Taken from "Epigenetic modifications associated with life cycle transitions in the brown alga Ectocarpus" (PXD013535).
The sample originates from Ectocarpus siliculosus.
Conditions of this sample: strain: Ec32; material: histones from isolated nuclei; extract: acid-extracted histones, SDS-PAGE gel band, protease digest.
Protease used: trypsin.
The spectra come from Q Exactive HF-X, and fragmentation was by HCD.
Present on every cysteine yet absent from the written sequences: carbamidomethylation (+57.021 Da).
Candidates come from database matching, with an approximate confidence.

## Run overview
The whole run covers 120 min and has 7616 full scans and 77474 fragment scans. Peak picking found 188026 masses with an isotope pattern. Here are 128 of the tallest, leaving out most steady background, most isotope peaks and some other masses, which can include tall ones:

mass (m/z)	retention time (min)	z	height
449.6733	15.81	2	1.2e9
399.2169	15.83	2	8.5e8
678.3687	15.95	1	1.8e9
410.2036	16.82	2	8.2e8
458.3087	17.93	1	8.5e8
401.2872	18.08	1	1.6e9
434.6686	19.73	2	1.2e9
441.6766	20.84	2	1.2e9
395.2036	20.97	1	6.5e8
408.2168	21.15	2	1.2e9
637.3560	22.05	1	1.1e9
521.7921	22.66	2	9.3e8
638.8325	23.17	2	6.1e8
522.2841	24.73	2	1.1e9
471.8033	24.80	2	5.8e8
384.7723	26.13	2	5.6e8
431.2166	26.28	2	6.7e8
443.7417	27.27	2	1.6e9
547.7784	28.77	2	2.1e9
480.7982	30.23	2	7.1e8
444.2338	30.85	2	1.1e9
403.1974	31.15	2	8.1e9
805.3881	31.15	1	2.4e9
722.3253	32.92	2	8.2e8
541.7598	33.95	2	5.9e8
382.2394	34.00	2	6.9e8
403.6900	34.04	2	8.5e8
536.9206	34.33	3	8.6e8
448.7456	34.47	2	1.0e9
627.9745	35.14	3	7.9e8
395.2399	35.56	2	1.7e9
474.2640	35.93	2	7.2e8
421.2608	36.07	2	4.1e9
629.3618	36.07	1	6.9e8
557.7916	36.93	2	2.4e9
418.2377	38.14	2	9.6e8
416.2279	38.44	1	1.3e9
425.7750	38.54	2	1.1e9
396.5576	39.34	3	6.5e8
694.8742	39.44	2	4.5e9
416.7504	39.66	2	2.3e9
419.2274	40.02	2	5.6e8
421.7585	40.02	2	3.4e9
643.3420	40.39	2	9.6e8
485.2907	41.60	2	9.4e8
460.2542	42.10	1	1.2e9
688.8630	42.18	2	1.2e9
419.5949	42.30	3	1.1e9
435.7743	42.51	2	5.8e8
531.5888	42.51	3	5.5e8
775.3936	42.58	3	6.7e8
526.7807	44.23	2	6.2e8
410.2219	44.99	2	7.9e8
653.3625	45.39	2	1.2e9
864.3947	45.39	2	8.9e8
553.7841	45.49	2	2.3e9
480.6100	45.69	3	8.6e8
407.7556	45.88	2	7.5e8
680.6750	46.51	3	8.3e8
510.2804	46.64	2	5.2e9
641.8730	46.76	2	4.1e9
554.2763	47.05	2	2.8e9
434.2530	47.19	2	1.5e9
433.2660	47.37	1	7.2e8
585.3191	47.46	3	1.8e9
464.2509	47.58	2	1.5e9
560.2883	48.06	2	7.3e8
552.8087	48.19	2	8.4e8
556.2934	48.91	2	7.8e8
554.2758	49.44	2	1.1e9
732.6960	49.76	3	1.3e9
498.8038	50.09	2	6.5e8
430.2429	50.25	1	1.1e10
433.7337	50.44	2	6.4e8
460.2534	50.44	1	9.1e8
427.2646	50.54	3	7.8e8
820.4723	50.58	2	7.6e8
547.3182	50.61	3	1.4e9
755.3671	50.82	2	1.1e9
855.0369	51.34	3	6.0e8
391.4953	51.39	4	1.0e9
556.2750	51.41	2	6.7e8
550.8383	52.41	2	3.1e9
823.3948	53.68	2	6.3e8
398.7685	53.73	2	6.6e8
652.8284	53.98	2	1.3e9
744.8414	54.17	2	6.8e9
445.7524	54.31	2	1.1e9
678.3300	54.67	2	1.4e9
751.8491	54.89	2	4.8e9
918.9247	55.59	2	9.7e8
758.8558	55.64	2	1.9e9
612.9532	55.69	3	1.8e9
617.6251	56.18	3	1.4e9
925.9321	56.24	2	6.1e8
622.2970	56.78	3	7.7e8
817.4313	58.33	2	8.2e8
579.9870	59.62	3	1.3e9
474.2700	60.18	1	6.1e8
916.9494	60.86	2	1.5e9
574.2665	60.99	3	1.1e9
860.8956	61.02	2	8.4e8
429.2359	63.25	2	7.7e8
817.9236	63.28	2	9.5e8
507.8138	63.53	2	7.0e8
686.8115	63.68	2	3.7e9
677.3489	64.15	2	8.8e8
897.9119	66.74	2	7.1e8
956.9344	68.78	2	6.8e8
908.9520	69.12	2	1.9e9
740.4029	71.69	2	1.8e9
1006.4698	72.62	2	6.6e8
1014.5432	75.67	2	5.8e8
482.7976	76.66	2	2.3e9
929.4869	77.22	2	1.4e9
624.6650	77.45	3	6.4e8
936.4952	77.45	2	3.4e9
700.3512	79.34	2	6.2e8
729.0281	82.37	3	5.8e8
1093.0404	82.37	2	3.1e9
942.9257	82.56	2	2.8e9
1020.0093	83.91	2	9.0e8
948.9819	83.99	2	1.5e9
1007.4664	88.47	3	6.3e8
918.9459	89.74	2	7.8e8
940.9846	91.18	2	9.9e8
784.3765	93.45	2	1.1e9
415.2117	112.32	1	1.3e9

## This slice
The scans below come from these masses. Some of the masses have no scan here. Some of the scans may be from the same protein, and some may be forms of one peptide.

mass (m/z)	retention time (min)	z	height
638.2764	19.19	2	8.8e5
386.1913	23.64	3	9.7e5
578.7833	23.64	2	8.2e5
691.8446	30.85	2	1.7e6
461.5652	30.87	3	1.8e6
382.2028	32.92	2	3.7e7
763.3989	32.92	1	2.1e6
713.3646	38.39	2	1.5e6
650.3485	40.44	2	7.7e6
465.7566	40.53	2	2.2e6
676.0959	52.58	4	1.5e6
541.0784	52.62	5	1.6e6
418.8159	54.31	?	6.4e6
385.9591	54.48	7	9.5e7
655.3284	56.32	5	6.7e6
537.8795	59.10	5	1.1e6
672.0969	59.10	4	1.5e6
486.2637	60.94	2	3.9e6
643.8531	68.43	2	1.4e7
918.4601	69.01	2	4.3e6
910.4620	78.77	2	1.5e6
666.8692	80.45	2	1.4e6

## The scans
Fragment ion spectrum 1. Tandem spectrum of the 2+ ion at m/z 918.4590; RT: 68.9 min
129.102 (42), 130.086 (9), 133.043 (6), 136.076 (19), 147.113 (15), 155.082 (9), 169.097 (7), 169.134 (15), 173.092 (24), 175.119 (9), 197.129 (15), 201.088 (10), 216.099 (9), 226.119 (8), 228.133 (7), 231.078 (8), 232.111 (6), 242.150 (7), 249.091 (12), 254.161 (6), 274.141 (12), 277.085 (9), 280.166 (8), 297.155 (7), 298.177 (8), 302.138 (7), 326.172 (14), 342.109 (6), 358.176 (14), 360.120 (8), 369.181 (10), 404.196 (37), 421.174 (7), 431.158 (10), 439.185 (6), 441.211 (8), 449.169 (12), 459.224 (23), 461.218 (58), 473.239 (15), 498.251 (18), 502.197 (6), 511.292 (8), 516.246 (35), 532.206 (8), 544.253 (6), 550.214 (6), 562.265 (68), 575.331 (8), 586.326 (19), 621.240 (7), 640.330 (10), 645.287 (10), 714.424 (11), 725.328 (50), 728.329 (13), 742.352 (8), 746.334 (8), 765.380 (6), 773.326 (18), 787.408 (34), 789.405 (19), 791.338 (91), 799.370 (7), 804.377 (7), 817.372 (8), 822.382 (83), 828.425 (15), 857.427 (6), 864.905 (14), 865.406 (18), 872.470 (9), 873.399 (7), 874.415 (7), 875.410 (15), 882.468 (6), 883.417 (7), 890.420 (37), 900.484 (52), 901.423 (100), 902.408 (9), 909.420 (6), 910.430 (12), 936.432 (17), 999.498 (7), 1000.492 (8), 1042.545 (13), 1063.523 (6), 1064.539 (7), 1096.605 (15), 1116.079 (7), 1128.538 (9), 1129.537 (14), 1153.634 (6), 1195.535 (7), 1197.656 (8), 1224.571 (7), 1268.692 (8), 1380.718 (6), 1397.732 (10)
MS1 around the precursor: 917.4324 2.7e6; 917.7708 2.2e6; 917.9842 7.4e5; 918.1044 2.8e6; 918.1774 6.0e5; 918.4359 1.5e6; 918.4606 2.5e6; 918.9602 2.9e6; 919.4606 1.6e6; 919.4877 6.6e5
Ranking: {"ADKPVEFLPVTAEM[+15.9949]TAT": "99%"}
Fragment annotation: 900.484 -> b8, 787.408 -> b7, 173.092 -> y2-H2O, 936.432 -> y9, 1096.605 -> b10, 274.141 -> y3-H2O, 640.330 -> b6, 1397.732 -> b13, 511.292 -> b5, 1268.692 -> b12, 1197.656 -> b11, 421.174 -> y4-H2O, 297.155 -> b3-H2O, 882.468 -> b8-H2O, 1380.718 -> b13-NH3, 439.185 -> y4, 550.214 -> y5-H2O

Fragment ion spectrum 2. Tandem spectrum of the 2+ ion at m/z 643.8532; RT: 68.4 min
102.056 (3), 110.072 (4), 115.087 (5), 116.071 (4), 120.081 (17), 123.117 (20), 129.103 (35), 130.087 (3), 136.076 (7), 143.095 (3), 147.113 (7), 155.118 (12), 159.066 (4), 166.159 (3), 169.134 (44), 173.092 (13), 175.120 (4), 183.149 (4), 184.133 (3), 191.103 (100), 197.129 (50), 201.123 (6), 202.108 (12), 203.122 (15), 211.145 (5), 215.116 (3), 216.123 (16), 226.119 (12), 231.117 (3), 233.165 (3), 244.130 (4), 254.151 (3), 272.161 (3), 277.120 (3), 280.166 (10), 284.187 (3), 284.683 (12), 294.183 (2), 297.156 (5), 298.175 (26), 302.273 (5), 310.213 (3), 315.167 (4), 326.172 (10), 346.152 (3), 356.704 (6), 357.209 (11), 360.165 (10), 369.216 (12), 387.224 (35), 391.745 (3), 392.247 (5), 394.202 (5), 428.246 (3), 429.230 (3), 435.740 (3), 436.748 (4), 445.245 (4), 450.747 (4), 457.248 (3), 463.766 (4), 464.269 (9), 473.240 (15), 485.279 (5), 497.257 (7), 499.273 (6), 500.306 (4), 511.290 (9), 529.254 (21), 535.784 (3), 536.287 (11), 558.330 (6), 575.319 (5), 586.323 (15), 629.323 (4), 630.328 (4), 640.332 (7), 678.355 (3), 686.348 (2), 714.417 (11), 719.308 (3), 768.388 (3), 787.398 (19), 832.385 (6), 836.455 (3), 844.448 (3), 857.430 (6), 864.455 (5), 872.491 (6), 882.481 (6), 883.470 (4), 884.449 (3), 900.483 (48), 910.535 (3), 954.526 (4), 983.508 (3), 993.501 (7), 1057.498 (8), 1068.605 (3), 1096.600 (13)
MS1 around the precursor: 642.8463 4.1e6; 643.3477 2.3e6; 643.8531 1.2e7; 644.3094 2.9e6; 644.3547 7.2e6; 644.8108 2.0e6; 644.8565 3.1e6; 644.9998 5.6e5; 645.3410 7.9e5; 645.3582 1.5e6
Against scan 1, the neutral mass is about 549.21 Da lighter. The peaks in common include that scan's b5, b6, b7, b8 and b10. Moved by the same mass: scan 1's y9 to 387.224 (y4 here).
Ranking: {"ADKPVEFLPVTA": "99%"}
Fragment annotation: 191.103 -> y2, 900.483 -> b8, 387.224 -> y4, 298.175 -> internal PVT, 787.398 -> b7, 120.081 -> imm F, 473.240 -> internal PVEF, 586.323 -> internal PVEFL, 1096.600 -> b10, 173.092 -> y2-H2O, 369.216 -> y4-H2O, 326.172 -> internal PVE, 280.166 -> internal PVT-H2O, 511.290 -> b5, 640.332 -> b6, 499.273 -> b9(2+), 872.491 -> a8, 882.481 -> b8-H2O, 394.202 -> b7(2+), 297.156 -> b3-H2O, 315.167 -> b3, 500.306 -> y5, 450.747 -> b8(2+), 883.470 -> b8-NH3, 954.526 -> y9-H2O, 102.056 -> imm E, 1068.605 -> a10, 272.161 -> y3-H2O, 310.213 -> internal LPV

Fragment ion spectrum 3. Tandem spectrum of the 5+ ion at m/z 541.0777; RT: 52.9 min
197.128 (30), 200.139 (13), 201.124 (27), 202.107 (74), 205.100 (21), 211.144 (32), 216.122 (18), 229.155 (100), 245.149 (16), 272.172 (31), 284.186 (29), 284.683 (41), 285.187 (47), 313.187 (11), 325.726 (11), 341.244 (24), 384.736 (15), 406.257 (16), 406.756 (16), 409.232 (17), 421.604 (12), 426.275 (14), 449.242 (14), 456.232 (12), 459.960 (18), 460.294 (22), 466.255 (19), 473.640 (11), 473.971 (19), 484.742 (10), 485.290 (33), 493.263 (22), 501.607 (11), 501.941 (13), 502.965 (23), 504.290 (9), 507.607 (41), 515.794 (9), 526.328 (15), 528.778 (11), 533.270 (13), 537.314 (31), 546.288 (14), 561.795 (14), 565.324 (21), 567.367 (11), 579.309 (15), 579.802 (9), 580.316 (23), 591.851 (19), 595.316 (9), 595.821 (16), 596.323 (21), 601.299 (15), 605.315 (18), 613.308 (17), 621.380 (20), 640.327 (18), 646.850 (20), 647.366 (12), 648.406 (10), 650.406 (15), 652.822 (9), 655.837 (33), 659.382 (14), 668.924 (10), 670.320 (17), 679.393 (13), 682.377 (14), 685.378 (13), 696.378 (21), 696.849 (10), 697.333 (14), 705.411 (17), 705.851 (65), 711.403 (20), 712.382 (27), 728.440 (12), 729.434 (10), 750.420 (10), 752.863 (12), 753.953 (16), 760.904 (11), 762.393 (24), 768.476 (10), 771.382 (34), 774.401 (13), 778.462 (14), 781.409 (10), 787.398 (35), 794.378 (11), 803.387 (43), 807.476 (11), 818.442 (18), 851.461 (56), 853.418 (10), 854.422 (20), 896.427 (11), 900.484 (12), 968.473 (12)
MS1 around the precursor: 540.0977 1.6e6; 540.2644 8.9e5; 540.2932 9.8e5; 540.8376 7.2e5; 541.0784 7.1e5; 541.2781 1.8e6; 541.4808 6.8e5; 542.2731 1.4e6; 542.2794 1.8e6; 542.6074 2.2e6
Against scan 1, this peptide measures about 865.45 Da heavier. Recurring here: scan 1's b6, b7 and b8.
Ranking: {"ADKPVEFLPVTAEM[+15.9949]TATSLHSERR": "90%"}
Fragment annotation: 803.387 -> y14(2+), 787.398 -> b7, 771.382 -> y14-CH4SO(2+), 493.263 -> y8(2+), 640.327 -> b6, 579.309 -> y10(2+), 601.299 -> y16(3+), 900.484 -> b8, 752.863 -> y13(2+), 794.378 -> y14-H2O(2+), 528.778 -> y9(2+), 652.822 -> y11(2+)

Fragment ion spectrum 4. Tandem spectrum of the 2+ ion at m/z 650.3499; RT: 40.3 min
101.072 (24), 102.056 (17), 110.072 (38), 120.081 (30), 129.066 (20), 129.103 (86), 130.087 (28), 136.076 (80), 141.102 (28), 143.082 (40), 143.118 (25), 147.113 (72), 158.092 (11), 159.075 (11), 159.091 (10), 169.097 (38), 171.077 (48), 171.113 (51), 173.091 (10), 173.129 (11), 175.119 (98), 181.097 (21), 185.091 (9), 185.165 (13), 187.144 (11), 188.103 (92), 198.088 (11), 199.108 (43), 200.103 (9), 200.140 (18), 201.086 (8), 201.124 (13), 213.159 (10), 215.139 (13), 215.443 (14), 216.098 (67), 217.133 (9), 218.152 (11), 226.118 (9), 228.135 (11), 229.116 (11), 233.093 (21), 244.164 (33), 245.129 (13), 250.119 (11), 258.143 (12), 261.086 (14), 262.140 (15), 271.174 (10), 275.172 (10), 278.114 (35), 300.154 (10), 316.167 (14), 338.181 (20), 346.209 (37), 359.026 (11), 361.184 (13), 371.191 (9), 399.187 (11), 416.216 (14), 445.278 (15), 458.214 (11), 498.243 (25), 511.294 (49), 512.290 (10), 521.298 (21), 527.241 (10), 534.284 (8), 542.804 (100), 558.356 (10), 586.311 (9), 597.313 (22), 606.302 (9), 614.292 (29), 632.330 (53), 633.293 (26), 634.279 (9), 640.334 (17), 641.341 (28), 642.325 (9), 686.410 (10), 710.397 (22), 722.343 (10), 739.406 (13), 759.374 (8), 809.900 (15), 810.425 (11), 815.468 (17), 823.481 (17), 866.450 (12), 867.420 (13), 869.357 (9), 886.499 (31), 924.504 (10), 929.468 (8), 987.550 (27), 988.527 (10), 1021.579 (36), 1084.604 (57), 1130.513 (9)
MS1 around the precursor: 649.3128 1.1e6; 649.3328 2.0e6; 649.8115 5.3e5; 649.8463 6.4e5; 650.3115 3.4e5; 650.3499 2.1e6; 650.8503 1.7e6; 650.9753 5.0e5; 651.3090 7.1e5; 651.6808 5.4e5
Ranking: {"NTPTAEQLVAQK": "99%"}
Fragment annotation: 542.804 -> y10(2+), 188.103 -> a2, 129.103 -> y1-H2O, 147.113 -> y1, 216.098 -> b2, 1084.604 -> y10, 346.209 -> y3, 886.499 -> y8, 130.087 -> y1-NH3, 641.341 -> prec-H2O(2+), 987.550 -> y9, 101.072 -> imm Q, 102.056 -> imm E, 815.468 -> y7, 640.334 -> internal PTAEQL, 445.278 -> y4, 258.143 -> y2-NH3, 198.088 -> b2-H2O, 399.187 -> internal PTAE, 275.172 -> y2, 558.356 -> y5, 300.154 -> internal TPT, 371.191 -> internal EQL

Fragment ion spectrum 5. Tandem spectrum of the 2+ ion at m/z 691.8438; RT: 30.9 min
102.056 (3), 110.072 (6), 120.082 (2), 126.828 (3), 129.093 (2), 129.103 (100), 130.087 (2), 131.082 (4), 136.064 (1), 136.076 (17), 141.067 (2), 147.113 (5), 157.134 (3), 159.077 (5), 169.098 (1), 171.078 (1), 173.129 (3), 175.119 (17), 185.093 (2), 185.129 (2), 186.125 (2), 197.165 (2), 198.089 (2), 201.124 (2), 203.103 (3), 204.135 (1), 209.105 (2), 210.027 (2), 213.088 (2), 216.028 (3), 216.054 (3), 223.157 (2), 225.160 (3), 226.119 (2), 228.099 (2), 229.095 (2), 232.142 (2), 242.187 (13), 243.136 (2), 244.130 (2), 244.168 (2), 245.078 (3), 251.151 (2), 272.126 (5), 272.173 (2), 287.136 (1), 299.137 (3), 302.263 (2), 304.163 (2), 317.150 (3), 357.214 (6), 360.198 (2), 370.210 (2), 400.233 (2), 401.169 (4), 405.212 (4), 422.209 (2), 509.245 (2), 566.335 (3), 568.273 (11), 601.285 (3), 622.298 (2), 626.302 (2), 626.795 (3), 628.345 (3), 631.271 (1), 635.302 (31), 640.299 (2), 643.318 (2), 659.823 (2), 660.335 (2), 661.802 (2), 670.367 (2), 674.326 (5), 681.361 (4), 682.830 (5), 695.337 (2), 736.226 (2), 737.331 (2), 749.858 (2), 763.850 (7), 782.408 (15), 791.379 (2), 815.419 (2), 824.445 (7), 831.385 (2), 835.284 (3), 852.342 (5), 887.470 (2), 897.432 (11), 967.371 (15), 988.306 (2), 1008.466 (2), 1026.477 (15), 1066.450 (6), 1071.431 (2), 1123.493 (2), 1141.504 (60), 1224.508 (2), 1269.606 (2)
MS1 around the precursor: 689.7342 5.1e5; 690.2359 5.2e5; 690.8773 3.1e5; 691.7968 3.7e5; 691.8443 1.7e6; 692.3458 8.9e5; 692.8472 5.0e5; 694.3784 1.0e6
Ranking: {"LKDEDTIYTER": "99%"}
Fragment annotation: 1141.504 -> y9, 635.302 -> y10(2+), 136.076 -> imm Y, 175.119 -> y1, 782.408 -> y6, 1026.477 -> y8, 242.187 -> b2, 897.432 -> y7, 568.273 -> y4, 357.214 -> b3, 681.361 -> y5, 405.212 -> y3, 626.795 -> y10-NH3(2+), 601.285 -> b5, 245.078 -> internal DE, 225.160 -> b2-NH3, 102.056 -> imm E, 304.163 -> y2, 626.302 -> y10-H2O(2+), 1123.493 -> y9-H2O, 1008.466 -> y8-H2O, 815.419 -> b7, 244.130 -> internal KD, 1269.606 -> y10, 287.136 -> y2-NH3

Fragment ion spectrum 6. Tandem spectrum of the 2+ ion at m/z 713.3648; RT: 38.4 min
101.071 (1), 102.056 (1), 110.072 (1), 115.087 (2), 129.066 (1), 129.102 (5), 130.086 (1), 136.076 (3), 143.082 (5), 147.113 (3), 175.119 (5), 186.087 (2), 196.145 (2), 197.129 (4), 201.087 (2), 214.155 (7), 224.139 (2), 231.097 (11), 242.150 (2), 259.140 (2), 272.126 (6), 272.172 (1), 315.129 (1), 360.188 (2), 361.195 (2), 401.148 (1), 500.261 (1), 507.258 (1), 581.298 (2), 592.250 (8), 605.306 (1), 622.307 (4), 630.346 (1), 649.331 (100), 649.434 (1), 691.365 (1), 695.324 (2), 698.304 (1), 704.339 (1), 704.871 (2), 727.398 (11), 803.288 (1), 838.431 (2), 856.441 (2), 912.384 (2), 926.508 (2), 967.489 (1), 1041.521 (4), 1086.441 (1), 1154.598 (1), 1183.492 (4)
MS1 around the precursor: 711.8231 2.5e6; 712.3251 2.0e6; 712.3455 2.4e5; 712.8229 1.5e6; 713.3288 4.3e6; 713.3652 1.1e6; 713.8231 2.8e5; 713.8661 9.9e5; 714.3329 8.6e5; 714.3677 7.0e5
Ranking: {"AAELGQEPPESAVK": "99%"}
Fragment annotation: 727.398 -> y7, 272.126 -> b3, 143.082 -> b2, 129.102 -> y1-H2O, 1041.521 -> y10, 147.113 -> y1, 856.441 -> y8, 115.087 -> a2, 838.431 -> y8-H2O, 102.056 -> imm E, 101.071 -> imm Q, 630.346 -> y6, 130.086 -> y1-NH3, 1154.598 -> y11

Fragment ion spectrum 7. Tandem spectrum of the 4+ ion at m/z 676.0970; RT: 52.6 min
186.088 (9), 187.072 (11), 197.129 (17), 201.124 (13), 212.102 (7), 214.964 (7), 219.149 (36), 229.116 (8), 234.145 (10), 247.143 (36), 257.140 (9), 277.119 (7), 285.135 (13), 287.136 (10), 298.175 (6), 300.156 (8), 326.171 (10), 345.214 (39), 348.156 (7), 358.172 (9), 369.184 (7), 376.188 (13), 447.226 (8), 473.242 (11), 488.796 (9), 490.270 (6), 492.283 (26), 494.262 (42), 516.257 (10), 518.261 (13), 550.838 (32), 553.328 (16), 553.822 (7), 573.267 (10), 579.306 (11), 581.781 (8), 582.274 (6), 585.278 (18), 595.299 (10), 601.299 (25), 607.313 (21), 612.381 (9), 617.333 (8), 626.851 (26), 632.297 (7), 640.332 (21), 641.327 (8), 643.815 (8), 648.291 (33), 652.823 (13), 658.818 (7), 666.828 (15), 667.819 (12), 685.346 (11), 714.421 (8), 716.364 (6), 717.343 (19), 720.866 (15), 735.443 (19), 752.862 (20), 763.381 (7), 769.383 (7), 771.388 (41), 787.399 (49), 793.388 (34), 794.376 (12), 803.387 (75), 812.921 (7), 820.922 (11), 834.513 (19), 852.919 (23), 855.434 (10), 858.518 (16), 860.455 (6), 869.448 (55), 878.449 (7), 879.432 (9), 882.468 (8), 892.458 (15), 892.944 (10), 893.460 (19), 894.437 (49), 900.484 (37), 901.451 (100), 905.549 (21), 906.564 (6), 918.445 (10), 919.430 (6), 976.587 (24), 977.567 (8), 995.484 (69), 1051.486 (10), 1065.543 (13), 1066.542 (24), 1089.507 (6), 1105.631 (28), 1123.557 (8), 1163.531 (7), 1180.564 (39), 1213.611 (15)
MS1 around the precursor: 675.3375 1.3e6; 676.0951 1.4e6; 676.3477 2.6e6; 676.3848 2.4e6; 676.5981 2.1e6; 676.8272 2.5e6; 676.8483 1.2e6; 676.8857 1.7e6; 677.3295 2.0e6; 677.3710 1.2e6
Same neutral mass as scan 3, in a different charge state and at about the same time. Shared peaks include that scan's b6, b7, b8, y10(2+), y11(2+), y13(2+), y14(2+) and y16(3+).
Ranking: {"ADKPVEFLPVTAEM[+15.9949]TATSLHSERR": "90%"}
Fragment annotation: 901.451 -> y16(2+), 803.387 -> y14(2+), 869.448 -> y16-CH4SO(2+), 787.399 -> b7, 494.262 -> b5-NH3, 771.388 -> y14-CH4SO(2+), 900.484 -> b8, 247.143 -> b5-H2O(2+), 601.299 -> y16(3+), 852.919 -> y15(2+), 640.332 -> b6, 752.862 -> y13(2+), 717.343 -> y12(2+), 720.866 -> y13-CH4SO(2+), 652.823 -> y11(2+), 794.376 -> y14-H2O(2+), 473.242 -> internal PVEF, 685.346 -> y12-CH4SO(2+), 820.922 -> y15-CH4SO(2+), 187.072 -> b2, 579.306 -> y10(2+), 326.171 -> internal PVE, 643.815 -> y11-H2O(2+), 882.468 -> b8-H2O, 769.383 -> b7-H2O, 298.175 -> internal PVT, 490.270 -> b9-H2O(2+)
Probably co-isolated: VFEAAVKIPYSK/2 at m/z 676.38, with 234.145 -> y2, 376.188 -> b3, 447.226 -> b4, 518.261 -> b5, 617.333 -> b6, 735.443 -> y6, 834.513 -> y7, 905.549 -> y8, 976.587 -> y9, 1105.631 -> y10

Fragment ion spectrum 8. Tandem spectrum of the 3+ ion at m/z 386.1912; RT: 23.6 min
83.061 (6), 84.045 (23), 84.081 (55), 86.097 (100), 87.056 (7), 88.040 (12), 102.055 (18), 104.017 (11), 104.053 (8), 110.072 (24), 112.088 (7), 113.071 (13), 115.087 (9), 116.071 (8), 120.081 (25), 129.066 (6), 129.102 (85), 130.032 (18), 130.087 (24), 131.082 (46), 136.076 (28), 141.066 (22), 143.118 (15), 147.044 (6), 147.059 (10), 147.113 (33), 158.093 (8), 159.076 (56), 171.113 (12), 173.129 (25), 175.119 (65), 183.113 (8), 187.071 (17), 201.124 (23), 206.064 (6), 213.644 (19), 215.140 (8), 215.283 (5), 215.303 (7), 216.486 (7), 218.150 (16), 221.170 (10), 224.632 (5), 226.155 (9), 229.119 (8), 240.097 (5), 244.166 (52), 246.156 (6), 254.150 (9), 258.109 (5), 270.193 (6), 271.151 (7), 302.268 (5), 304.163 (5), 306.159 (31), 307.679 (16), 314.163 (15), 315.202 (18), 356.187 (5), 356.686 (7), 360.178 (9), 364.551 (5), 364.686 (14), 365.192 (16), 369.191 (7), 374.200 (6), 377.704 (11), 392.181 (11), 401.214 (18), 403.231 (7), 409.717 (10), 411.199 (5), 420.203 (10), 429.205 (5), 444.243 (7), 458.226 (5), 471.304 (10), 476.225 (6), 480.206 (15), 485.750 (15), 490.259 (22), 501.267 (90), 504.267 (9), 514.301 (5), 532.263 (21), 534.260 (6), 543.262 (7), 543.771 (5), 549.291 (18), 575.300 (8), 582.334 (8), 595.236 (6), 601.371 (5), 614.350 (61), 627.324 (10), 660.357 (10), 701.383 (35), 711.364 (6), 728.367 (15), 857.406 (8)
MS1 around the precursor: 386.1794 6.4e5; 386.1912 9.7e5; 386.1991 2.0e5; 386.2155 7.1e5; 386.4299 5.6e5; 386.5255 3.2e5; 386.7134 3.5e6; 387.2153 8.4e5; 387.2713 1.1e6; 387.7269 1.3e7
Ranking: {"ADLETHSVER": "99%"}
Fragment annotation: 86.097 -> imm L/I, 175.119 -> y1, 159.076 -> a2, 110.072 -> imm H, 84.045 -> imm E-H2O, 490.259 -> y4, 102.055 -> imm E, 187.071 -> b2, 728.367 -> y6, 485.750 -> y8(2+), 314.163 -> y5(2+), 364.686 -> y6(2+), 88.040 -> imm D, 627.324 -> y5, 420.203 -> y7-H2O(2+), 158.093 -> y1-NH3, 857.406 -> y7, 403.231 -> y3, 543.262 -> y9(2+), 112.088 -> imm R-NH3, 534.260 -> y9-H2O(2+), 429.205 -> b4, 304.163 -> y2

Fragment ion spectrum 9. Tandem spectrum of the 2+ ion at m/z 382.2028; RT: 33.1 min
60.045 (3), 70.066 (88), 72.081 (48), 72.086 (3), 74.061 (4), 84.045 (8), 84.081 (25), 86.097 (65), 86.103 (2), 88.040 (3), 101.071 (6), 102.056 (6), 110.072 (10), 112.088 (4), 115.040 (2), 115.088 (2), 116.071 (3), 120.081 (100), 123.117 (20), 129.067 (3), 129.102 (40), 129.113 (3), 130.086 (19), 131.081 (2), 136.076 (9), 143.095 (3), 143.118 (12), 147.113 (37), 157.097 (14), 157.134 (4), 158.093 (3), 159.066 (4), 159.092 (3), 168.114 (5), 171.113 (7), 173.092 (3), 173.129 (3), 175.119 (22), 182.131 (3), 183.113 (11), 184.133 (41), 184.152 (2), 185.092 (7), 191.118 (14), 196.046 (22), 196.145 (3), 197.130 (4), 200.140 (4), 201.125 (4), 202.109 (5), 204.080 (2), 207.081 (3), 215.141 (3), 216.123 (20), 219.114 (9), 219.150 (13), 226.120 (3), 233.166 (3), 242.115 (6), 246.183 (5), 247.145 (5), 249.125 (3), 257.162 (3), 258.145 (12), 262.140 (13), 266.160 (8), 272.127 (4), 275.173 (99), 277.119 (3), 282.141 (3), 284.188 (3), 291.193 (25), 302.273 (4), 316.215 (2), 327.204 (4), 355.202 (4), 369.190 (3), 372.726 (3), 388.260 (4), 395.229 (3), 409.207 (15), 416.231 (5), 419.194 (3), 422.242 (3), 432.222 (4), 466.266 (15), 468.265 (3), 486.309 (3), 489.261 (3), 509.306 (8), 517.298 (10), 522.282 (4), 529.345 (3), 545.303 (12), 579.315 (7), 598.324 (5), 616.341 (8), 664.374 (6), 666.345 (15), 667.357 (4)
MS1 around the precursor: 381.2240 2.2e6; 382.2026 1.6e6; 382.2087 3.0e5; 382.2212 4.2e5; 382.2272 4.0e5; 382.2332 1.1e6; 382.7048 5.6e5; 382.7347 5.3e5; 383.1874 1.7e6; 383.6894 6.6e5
Ranking: {"TVGPFDK": "95%"}
Fragment annotation: 120.081 -> imm F, 70.066 -> imm P, 72.081 -> imm V, 129.102 -> y1-H2O, 147.113 -> y1, 84.081 -> imm K-NH3, 130.086 -> y1-NH3, 409.207 -> y3, 262.140 -> y2, 258.145 -> b3, 183.113 -> b2-H2O, 327.204 -> a4, 74.061 -> a1, 355.202 -> b4, 201.125 -> b2, 88.040 -> imm D, 173.129 -> a2, 282.141 -> y5(2+)

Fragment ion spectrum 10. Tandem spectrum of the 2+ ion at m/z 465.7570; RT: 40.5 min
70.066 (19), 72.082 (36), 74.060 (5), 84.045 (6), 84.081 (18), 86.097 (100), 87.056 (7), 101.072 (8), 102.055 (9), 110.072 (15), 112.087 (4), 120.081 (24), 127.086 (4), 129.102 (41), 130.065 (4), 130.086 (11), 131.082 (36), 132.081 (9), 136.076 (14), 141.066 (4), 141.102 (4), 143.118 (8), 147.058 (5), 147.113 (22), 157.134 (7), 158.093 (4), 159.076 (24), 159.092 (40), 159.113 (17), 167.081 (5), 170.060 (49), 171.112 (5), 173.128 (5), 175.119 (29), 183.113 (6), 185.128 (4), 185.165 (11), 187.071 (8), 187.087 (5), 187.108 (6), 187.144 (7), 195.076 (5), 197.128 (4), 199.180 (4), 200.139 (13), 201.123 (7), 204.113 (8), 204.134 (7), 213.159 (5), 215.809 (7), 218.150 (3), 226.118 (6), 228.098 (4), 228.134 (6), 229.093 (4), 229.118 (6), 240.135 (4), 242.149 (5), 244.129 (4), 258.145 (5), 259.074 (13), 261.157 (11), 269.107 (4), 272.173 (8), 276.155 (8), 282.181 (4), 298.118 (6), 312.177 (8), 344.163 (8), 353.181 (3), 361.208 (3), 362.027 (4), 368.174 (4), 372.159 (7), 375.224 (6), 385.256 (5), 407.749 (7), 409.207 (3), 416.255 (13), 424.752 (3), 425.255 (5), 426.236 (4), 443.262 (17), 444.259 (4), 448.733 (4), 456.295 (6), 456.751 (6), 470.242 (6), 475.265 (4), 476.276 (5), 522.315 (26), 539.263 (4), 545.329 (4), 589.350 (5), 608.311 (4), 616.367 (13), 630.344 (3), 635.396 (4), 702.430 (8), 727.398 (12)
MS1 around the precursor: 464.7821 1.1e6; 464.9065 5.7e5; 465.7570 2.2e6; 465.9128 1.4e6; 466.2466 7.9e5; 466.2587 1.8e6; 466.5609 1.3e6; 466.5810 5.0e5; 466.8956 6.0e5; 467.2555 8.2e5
Ranking: {"WQAGLVEK": "90%"}
Fragment annotation: 86.097 -> imm L/I, 129.102 -> y1-H2O, 159.092 -> imm W, 72.082 -> imm V, 147.113 -> y1, 84.081 -> imm K-NH3, 616.367 -> y6, 727.398 -> y7-NH3, 130.086 -> y1-NH3, 102.055 -> imm E, 276.155 -> y2, 101.072 -> imm Q, 298.118 -> b2-NH3, 84.045 -> imm E-H2O, 456.751 -> prec-H2O(2+), 375.224 -> y3, 242.149 -> internal AGL, 258.145 -> y2-H2O, 368.174 -> b3-H2O, 545.329 -> y5, 539.263 -> b5-NH3

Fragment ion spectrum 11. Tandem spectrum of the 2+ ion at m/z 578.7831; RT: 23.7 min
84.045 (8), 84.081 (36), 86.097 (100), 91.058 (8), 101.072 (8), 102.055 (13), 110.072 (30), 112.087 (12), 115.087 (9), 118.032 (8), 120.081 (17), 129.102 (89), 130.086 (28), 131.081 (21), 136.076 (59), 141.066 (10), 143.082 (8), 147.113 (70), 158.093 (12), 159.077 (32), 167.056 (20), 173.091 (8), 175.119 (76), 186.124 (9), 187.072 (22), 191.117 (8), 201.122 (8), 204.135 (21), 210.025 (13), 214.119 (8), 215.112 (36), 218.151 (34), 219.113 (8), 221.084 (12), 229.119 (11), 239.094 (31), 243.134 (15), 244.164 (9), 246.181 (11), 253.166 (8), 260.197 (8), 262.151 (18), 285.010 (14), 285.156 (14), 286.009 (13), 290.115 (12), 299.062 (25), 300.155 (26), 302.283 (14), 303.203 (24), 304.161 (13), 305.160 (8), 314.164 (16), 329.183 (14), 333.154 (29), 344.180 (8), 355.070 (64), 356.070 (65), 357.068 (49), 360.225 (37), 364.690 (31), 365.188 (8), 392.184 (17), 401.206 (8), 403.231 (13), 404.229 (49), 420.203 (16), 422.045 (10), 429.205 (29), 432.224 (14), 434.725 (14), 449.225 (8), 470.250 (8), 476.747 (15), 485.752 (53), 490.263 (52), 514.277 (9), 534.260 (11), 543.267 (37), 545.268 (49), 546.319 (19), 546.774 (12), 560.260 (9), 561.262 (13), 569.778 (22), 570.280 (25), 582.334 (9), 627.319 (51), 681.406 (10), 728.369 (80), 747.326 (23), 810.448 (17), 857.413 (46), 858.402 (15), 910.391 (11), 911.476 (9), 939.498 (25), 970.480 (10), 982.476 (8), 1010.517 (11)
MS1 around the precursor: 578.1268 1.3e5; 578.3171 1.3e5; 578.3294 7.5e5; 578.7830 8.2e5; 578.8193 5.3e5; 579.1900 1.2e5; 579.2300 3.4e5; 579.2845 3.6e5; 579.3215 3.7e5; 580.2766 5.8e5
The same neutral mass as scan 8, at another charge and at about the same time. The peaks in common include that scan's y4, y5, y5(2+), y6, y6(2+), y7, y8(2+) and y9(2+).
Ranking: {"ADLETHSVER": "99%"}
Fragment annotation: 86.097 -> imm L/I, 728.369 -> y6, 175.119 -> y1, 485.752 -> y8(2+), 490.263 -> y4, 627.319 -> y5, 857.413 -> y7, 543.267 -> y9(2+), 159.077 -> a2, 364.690 -> y6(2+), 110.072 -> imm H, 300.155 -> b3, 570.280 -> prec-H2O(2+) M+1, 187.072 -> b2, 569.778 -> prec-H2O(2+), 420.203 -> y7-H2O(2+), 314.164 -> y5(2+), 476.747 -> y8-H2O(2+), 102.055 -> imm E, 403.231 -> y3, 304.161 -> y2, 112.087 -> imm R-NH3, 158.093 -> y1-NH3, 534.260 -> y9-H2O(2+), 344.180 -> internal LET, 305.160 -> y5-H2O(2+), 84.045 -> imm E-H2O

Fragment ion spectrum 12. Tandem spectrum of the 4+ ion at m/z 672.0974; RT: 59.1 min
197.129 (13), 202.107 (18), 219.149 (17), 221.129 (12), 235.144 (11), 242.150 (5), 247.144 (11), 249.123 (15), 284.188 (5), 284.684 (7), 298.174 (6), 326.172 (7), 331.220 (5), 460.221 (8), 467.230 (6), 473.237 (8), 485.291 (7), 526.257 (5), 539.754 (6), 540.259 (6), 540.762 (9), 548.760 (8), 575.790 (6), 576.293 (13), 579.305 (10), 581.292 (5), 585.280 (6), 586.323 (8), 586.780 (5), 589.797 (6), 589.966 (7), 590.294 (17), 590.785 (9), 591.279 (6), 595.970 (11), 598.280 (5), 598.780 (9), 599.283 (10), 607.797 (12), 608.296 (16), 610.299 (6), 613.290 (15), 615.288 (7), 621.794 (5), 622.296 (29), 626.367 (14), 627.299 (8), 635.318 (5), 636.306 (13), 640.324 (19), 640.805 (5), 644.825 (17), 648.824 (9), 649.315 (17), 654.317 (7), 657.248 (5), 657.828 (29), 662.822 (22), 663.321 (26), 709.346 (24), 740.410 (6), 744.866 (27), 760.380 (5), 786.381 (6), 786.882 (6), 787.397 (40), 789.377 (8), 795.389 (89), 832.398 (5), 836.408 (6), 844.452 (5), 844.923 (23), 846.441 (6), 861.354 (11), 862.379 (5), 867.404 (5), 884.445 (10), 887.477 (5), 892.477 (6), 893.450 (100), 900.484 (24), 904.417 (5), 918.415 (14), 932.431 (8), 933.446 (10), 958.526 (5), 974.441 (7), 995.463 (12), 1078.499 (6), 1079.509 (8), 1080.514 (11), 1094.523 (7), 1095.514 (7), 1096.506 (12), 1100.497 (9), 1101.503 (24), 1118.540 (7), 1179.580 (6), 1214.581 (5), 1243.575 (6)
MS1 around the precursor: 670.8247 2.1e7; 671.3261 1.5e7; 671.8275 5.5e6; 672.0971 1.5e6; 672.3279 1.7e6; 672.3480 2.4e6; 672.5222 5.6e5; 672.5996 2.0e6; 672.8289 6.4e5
Relative to scan 3, the neutral mass is about 15.99 Da lighter. The peaks in common include scan 3's b7, b8 and y10(2+). Moved by the same mass, divided by the ion's charge: that scan's y11(2+) to 644.825, y13(2+) to 744.866, y14(2+) to 795.389, y16(3+) to 595.970.
Ranking: {"ADKPVEFLPVTAEMTATSLHSERR": "90%"}
Fragment annotation: 893.450 -> y16(2+), 795.389 -> y14(2+), 787.397 -> b7, 744.866 -> y13(2+), 709.346 -> y12(2+), 900.484 -> b8, 844.923 -> y15(2+), 644.825 -> y11(2+), 636.306 -> y11-NH3(2+), 247.144 -> b5-H2O(2+), 595.970 -> y16(3+), 884.445 -> y16-H2O(2+), 579.305 -> y10(2+), 586.323 -> internal PVEFL, 473.237 -> y12(3+), 326.172 -> internal PVE, 786.882 -> y14-NH3(2+), 298.174 -> internal PVT, 786.381 -> y14-H2O(2+), 836.408 -> y15-NH3(2+), 331.220 -> y2

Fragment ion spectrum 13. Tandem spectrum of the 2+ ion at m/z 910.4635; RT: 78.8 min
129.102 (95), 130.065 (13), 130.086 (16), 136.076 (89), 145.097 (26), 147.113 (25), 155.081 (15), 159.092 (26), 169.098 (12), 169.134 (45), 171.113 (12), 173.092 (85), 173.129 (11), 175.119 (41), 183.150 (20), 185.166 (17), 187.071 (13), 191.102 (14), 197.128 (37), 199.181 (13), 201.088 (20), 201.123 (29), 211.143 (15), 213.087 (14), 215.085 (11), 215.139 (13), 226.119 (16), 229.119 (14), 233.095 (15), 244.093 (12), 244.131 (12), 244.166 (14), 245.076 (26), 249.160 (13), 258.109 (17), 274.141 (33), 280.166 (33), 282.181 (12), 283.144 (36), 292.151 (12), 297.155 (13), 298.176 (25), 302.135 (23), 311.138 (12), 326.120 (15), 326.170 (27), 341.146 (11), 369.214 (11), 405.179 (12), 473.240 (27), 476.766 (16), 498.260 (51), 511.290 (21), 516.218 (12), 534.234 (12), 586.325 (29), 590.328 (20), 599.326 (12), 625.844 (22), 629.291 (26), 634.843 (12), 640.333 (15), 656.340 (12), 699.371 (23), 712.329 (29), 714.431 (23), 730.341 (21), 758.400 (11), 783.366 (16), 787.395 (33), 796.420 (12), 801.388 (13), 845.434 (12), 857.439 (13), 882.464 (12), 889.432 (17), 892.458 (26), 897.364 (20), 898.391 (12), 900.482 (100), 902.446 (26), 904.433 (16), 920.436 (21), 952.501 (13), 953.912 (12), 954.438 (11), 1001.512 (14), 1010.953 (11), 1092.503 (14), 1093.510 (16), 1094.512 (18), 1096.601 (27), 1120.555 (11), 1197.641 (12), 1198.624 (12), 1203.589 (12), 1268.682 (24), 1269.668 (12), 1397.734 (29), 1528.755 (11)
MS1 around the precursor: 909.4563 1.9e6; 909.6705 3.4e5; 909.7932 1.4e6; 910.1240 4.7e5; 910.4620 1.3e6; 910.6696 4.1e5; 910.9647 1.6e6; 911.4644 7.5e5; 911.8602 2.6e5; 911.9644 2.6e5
Compared with scan 1, the neutral mass is about 15.99 Da lighter. Shared peaks include that scan's b5, b6, b7, b8, b10, b11, b12 and b13. Moved by the same mass: that scan's y9 to 920.436.
Ranking: {"ADKPVEFLPVTAEMTAT": "99%"}
Fragment annotation: 900.482 -> b8, 173.092 -> y2-H2O, 274.141 -> y3-H2O, 787.395 -> b7, 280.166 -> internal PVT-H2O, 586.325 -> internal PVEFL, 1397.734 -> b13, 326.170 -> internal PVE, 1096.601 -> b10, 473.240 -> internal PVEF, 629.291 -> internal PVTAEM, 902.446 -> y9-H2O, 298.176 -> internal PVT, 1268.682 -> b12, 699.371 -> b13(2+), 302.135 -> internal TAE, 625.844 -> b12-H2O(2+), 920.436 -> y9, 511.290 -> b5, 590.328 -> b11-H2O(2+), 640.333 -> b6, 191.102 -> y2, 187.071 -> b2, 297.155 -> b3-H2O, 292.151 -> y3, 405.179 -> y4-H2O, 599.326 -> b11(2+), 882.464 -> b8-H2O, 634.843 -> b12(2+), 1197.641 -> b11, 1528.755 -> b14, 369.214 -> internal PVTA

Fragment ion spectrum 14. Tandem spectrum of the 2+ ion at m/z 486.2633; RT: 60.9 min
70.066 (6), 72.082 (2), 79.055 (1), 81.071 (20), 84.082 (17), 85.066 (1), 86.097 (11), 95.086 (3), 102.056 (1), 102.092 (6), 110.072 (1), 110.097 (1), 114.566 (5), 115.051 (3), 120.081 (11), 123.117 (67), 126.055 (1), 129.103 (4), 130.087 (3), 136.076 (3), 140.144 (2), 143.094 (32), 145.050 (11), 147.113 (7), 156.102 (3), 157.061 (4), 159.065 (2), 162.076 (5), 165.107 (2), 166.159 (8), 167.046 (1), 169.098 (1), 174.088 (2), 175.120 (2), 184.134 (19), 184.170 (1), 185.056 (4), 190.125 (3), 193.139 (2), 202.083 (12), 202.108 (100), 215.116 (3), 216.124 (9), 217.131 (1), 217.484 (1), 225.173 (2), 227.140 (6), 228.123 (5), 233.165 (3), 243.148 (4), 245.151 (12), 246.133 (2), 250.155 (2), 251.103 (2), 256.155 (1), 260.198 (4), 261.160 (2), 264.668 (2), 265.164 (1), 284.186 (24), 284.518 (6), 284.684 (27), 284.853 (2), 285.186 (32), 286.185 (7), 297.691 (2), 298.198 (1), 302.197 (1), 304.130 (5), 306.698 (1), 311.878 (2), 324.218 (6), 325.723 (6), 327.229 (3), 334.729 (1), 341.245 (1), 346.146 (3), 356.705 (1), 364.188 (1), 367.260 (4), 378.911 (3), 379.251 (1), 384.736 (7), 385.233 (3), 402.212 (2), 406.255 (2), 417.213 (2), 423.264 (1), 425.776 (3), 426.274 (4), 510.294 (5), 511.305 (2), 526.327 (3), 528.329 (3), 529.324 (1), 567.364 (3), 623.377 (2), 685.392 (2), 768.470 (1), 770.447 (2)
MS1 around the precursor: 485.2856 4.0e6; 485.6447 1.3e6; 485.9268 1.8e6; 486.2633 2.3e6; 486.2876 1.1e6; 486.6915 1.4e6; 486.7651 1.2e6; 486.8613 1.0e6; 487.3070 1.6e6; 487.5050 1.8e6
Ranking: {"SNFLSYIK": "90%"}
Fragment annotation: 84.082 -> imm K-NH3, 202.083 -> b2, 120.081 -> imm F, 86.097 -> imm L/I, 147.113 -> y1, 510.294 -> y4, 185.056 -> b2-NH3, 260.198 -> y2, 129.103 -> y1-H2O, 130.087 -> y1-NH3, 136.076 -> imm Y, 623.377 -> y5, 174.088 -> a2, 770.447 -> y6, 423.264 -> y3

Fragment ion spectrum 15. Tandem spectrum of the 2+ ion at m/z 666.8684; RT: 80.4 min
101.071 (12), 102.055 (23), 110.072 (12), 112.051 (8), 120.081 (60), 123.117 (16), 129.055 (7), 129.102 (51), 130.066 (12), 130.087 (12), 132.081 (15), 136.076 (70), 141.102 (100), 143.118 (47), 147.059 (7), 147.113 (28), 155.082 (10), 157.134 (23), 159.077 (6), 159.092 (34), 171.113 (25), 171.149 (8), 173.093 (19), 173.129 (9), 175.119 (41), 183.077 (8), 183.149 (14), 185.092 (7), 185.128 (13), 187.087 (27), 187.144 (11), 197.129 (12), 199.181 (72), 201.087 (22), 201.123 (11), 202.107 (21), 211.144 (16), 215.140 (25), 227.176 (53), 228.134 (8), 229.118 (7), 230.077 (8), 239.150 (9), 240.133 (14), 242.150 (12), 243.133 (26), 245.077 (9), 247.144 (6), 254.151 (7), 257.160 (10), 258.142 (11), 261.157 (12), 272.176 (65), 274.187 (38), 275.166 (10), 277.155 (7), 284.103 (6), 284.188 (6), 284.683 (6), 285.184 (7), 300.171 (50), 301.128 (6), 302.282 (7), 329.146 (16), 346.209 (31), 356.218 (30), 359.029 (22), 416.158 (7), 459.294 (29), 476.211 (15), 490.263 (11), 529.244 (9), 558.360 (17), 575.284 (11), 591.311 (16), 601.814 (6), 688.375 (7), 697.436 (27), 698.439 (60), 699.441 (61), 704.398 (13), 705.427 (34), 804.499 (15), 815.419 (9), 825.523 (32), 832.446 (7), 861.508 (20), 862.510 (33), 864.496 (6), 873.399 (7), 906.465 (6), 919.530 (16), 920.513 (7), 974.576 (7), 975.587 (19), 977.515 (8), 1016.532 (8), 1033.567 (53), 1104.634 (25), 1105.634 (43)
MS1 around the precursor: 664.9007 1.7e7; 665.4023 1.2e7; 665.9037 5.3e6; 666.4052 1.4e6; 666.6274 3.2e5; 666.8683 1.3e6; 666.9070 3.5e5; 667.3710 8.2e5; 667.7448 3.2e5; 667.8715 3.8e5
Ranking: {"LWNDVFVLAQK": "99%"}
Fragment annotation: 272.176 -> a2, 120.081 -> imm F, 1033.567 -> y9, 129.102 -> y1-H2O, 300.171 -> b2, 159.092 -> imm W, 705.427 -> y6, 346.209 -> y3, 459.294 -> y4, 147.113 -> y1, 558.360 -> y5, 329.146 -> internal NDV, 919.530 -> y8, 804.499 -> y7, 476.211 -> internal NDVF, 130.087 -> y1-NH3, 101.071 -> imm Q, 258.142 -> y2-NH3, 257.160 -> y2-H2O, 529.244 -> b4, 1016.532 -> y9-NH3, 416.158 -> internal WND, 601.814 -> y10-NH3(2+)

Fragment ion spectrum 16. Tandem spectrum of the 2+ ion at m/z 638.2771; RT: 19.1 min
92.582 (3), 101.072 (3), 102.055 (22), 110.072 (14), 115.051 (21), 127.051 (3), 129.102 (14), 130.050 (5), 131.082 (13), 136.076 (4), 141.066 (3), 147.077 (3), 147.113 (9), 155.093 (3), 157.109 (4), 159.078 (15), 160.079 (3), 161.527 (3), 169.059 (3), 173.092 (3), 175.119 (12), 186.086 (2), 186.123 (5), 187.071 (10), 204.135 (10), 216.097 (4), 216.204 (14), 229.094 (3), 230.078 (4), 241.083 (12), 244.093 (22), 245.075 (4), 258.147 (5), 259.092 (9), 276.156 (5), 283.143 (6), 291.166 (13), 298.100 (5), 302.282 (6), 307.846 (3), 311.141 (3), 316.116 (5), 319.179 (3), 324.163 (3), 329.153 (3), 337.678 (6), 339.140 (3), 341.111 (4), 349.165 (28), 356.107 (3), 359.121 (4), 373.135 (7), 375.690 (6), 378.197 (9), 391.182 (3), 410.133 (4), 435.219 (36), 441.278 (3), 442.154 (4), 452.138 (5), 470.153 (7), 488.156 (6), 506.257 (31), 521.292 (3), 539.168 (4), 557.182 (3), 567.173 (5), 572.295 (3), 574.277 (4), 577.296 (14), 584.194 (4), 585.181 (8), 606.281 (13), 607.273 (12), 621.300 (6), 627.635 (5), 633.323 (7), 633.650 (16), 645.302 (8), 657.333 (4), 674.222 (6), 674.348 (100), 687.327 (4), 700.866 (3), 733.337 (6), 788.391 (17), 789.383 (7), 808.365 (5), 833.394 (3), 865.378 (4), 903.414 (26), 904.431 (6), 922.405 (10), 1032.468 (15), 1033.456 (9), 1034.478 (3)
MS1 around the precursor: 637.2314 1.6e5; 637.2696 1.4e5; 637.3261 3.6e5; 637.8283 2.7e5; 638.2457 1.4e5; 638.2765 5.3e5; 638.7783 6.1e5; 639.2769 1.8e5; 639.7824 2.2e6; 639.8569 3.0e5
Ranking: {"GGEEDNPAAGSSGK": "99%"}
Fragment annotation: 674.348 -> y8, 435.219 -> y5, 506.257 -> y6, 903.414 -> y10, 102.055 -> imm E, 244.093 -> b3, 115.051 -> b2, 788.391 -> y9, 159.078 -> internal GE-CO, 1032.468 -> y11, 129.102 -> y1-H2O, 577.296 -> y7, 291.166 -> y3, 241.083 -> internal EE-H2O, 187.071 -> internal GE, 204.135 -> y2, 147.113 -> y1, 259.092 -> internal EE, 378.197 -> y4, 585.181 -> b6-NH3, 470.153 -> b5-H2O, 373.135 -> b4, 337.678 -> y8(2+), 186.123 -> y2-H2O, 316.116 -> internal GEE, 216.097 -> a3, 341.111 -> internal EDN-H2O, 359.121 -> internal EDN, 584.194 -> b6-H2O, 245.075 -> internal ED, 230.078 -> internal DN, 160.079 -> internal GE-CO M+1, 169.059 -> internal GE-H2O

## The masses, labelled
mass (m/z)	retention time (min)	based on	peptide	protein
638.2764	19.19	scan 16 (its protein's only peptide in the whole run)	GGEEDNPAAGSSGK	Periplasmic protease (D7G353) (rests on one peptide)
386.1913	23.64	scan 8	ADLETHSVER	CLC
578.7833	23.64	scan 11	ADLETHSVER	CLC
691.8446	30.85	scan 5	LKDEDTIYTER	UBX domain-containing protein (D7FVT5)
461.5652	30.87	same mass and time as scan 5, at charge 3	LKDEDTIYTER	UBX domain-containing protein (D7FVT5)
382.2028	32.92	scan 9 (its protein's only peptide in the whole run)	TVGPFDK	cGMP-dependent protein kinase (D7FJ47) (rests on one peptide)
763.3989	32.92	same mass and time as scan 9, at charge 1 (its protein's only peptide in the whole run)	TVGPFDK	cGMP-dependent protein kinase (D7FJ47) (rests on one peptide)
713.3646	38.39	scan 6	AAELGQEPPESAVK	UBX domain-containing protein (D7FVT5)
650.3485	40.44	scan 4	NTPTAEQLVAQK	Probable fusion protein (D7FMN7)
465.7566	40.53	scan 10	WQAGLVEK	CLC
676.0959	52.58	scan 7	ADKPVEFLPVTAEM[+15.9949]TATSLHSERR	60S ribosomal protein L13 (D7G7K6)
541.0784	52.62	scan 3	ADKPVEFLPVTAEM[+15.9949]TATSLHSERR	60S ribosomal protein L13 (D7G7K6)
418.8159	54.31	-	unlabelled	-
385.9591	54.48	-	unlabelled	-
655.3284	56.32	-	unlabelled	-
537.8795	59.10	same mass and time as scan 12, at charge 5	ADKPVEFLPVTAEMTATSLHSERR	60S ribosomal protein L13 (D7G7K6)
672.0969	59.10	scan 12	ADKPVEFLPVTAEMTATSLHSERR	60S ribosomal protein L13 (D7G7K6)
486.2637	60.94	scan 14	SNFLSYIK	Probable fusion protein (D7FMN7)
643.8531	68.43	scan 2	ADKPVEFLPVTA	60S ribosomal protein L13 (D7G7K6)
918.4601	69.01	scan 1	ADKPVEFLPVTAEM[+15.9949]TAT	60S ribosomal protein L13 (D7G7K6)
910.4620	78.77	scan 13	ADKPVEFLPVTAEMTAT	60S ribosomal protein L13 (D7G7K6)
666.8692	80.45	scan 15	LWNDVFVLAQK	Malate synthase (D8LTY7)

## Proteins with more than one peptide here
- Scans 1, 2, 3, 7, 12 and 13: 3 peptides of 60S ribosomal protein L13 (Esi_0084_0036, D7G7K6). These scans cover residues 159-182 of its 204 residues.
- Scans 4 and 14: 2 peptides of Probable fusion protein (Esi_0017_0155, D7FMN7). These scans cover residues 187-194 and 209-220 of its 423 residues.
- Scans 5 and 6: 2 peptides of UBX domain-containing protein (Esi_0003_0017, D7FVT5). These scans cover residues 51-61 and 115-128 of its 241 residues.
- Scans 8, 10 and 11: 2 peptides of Clathrin light chain (CLC, D7G9H3). These scans cover residues 118-125 and 142-151 of its 227 residues.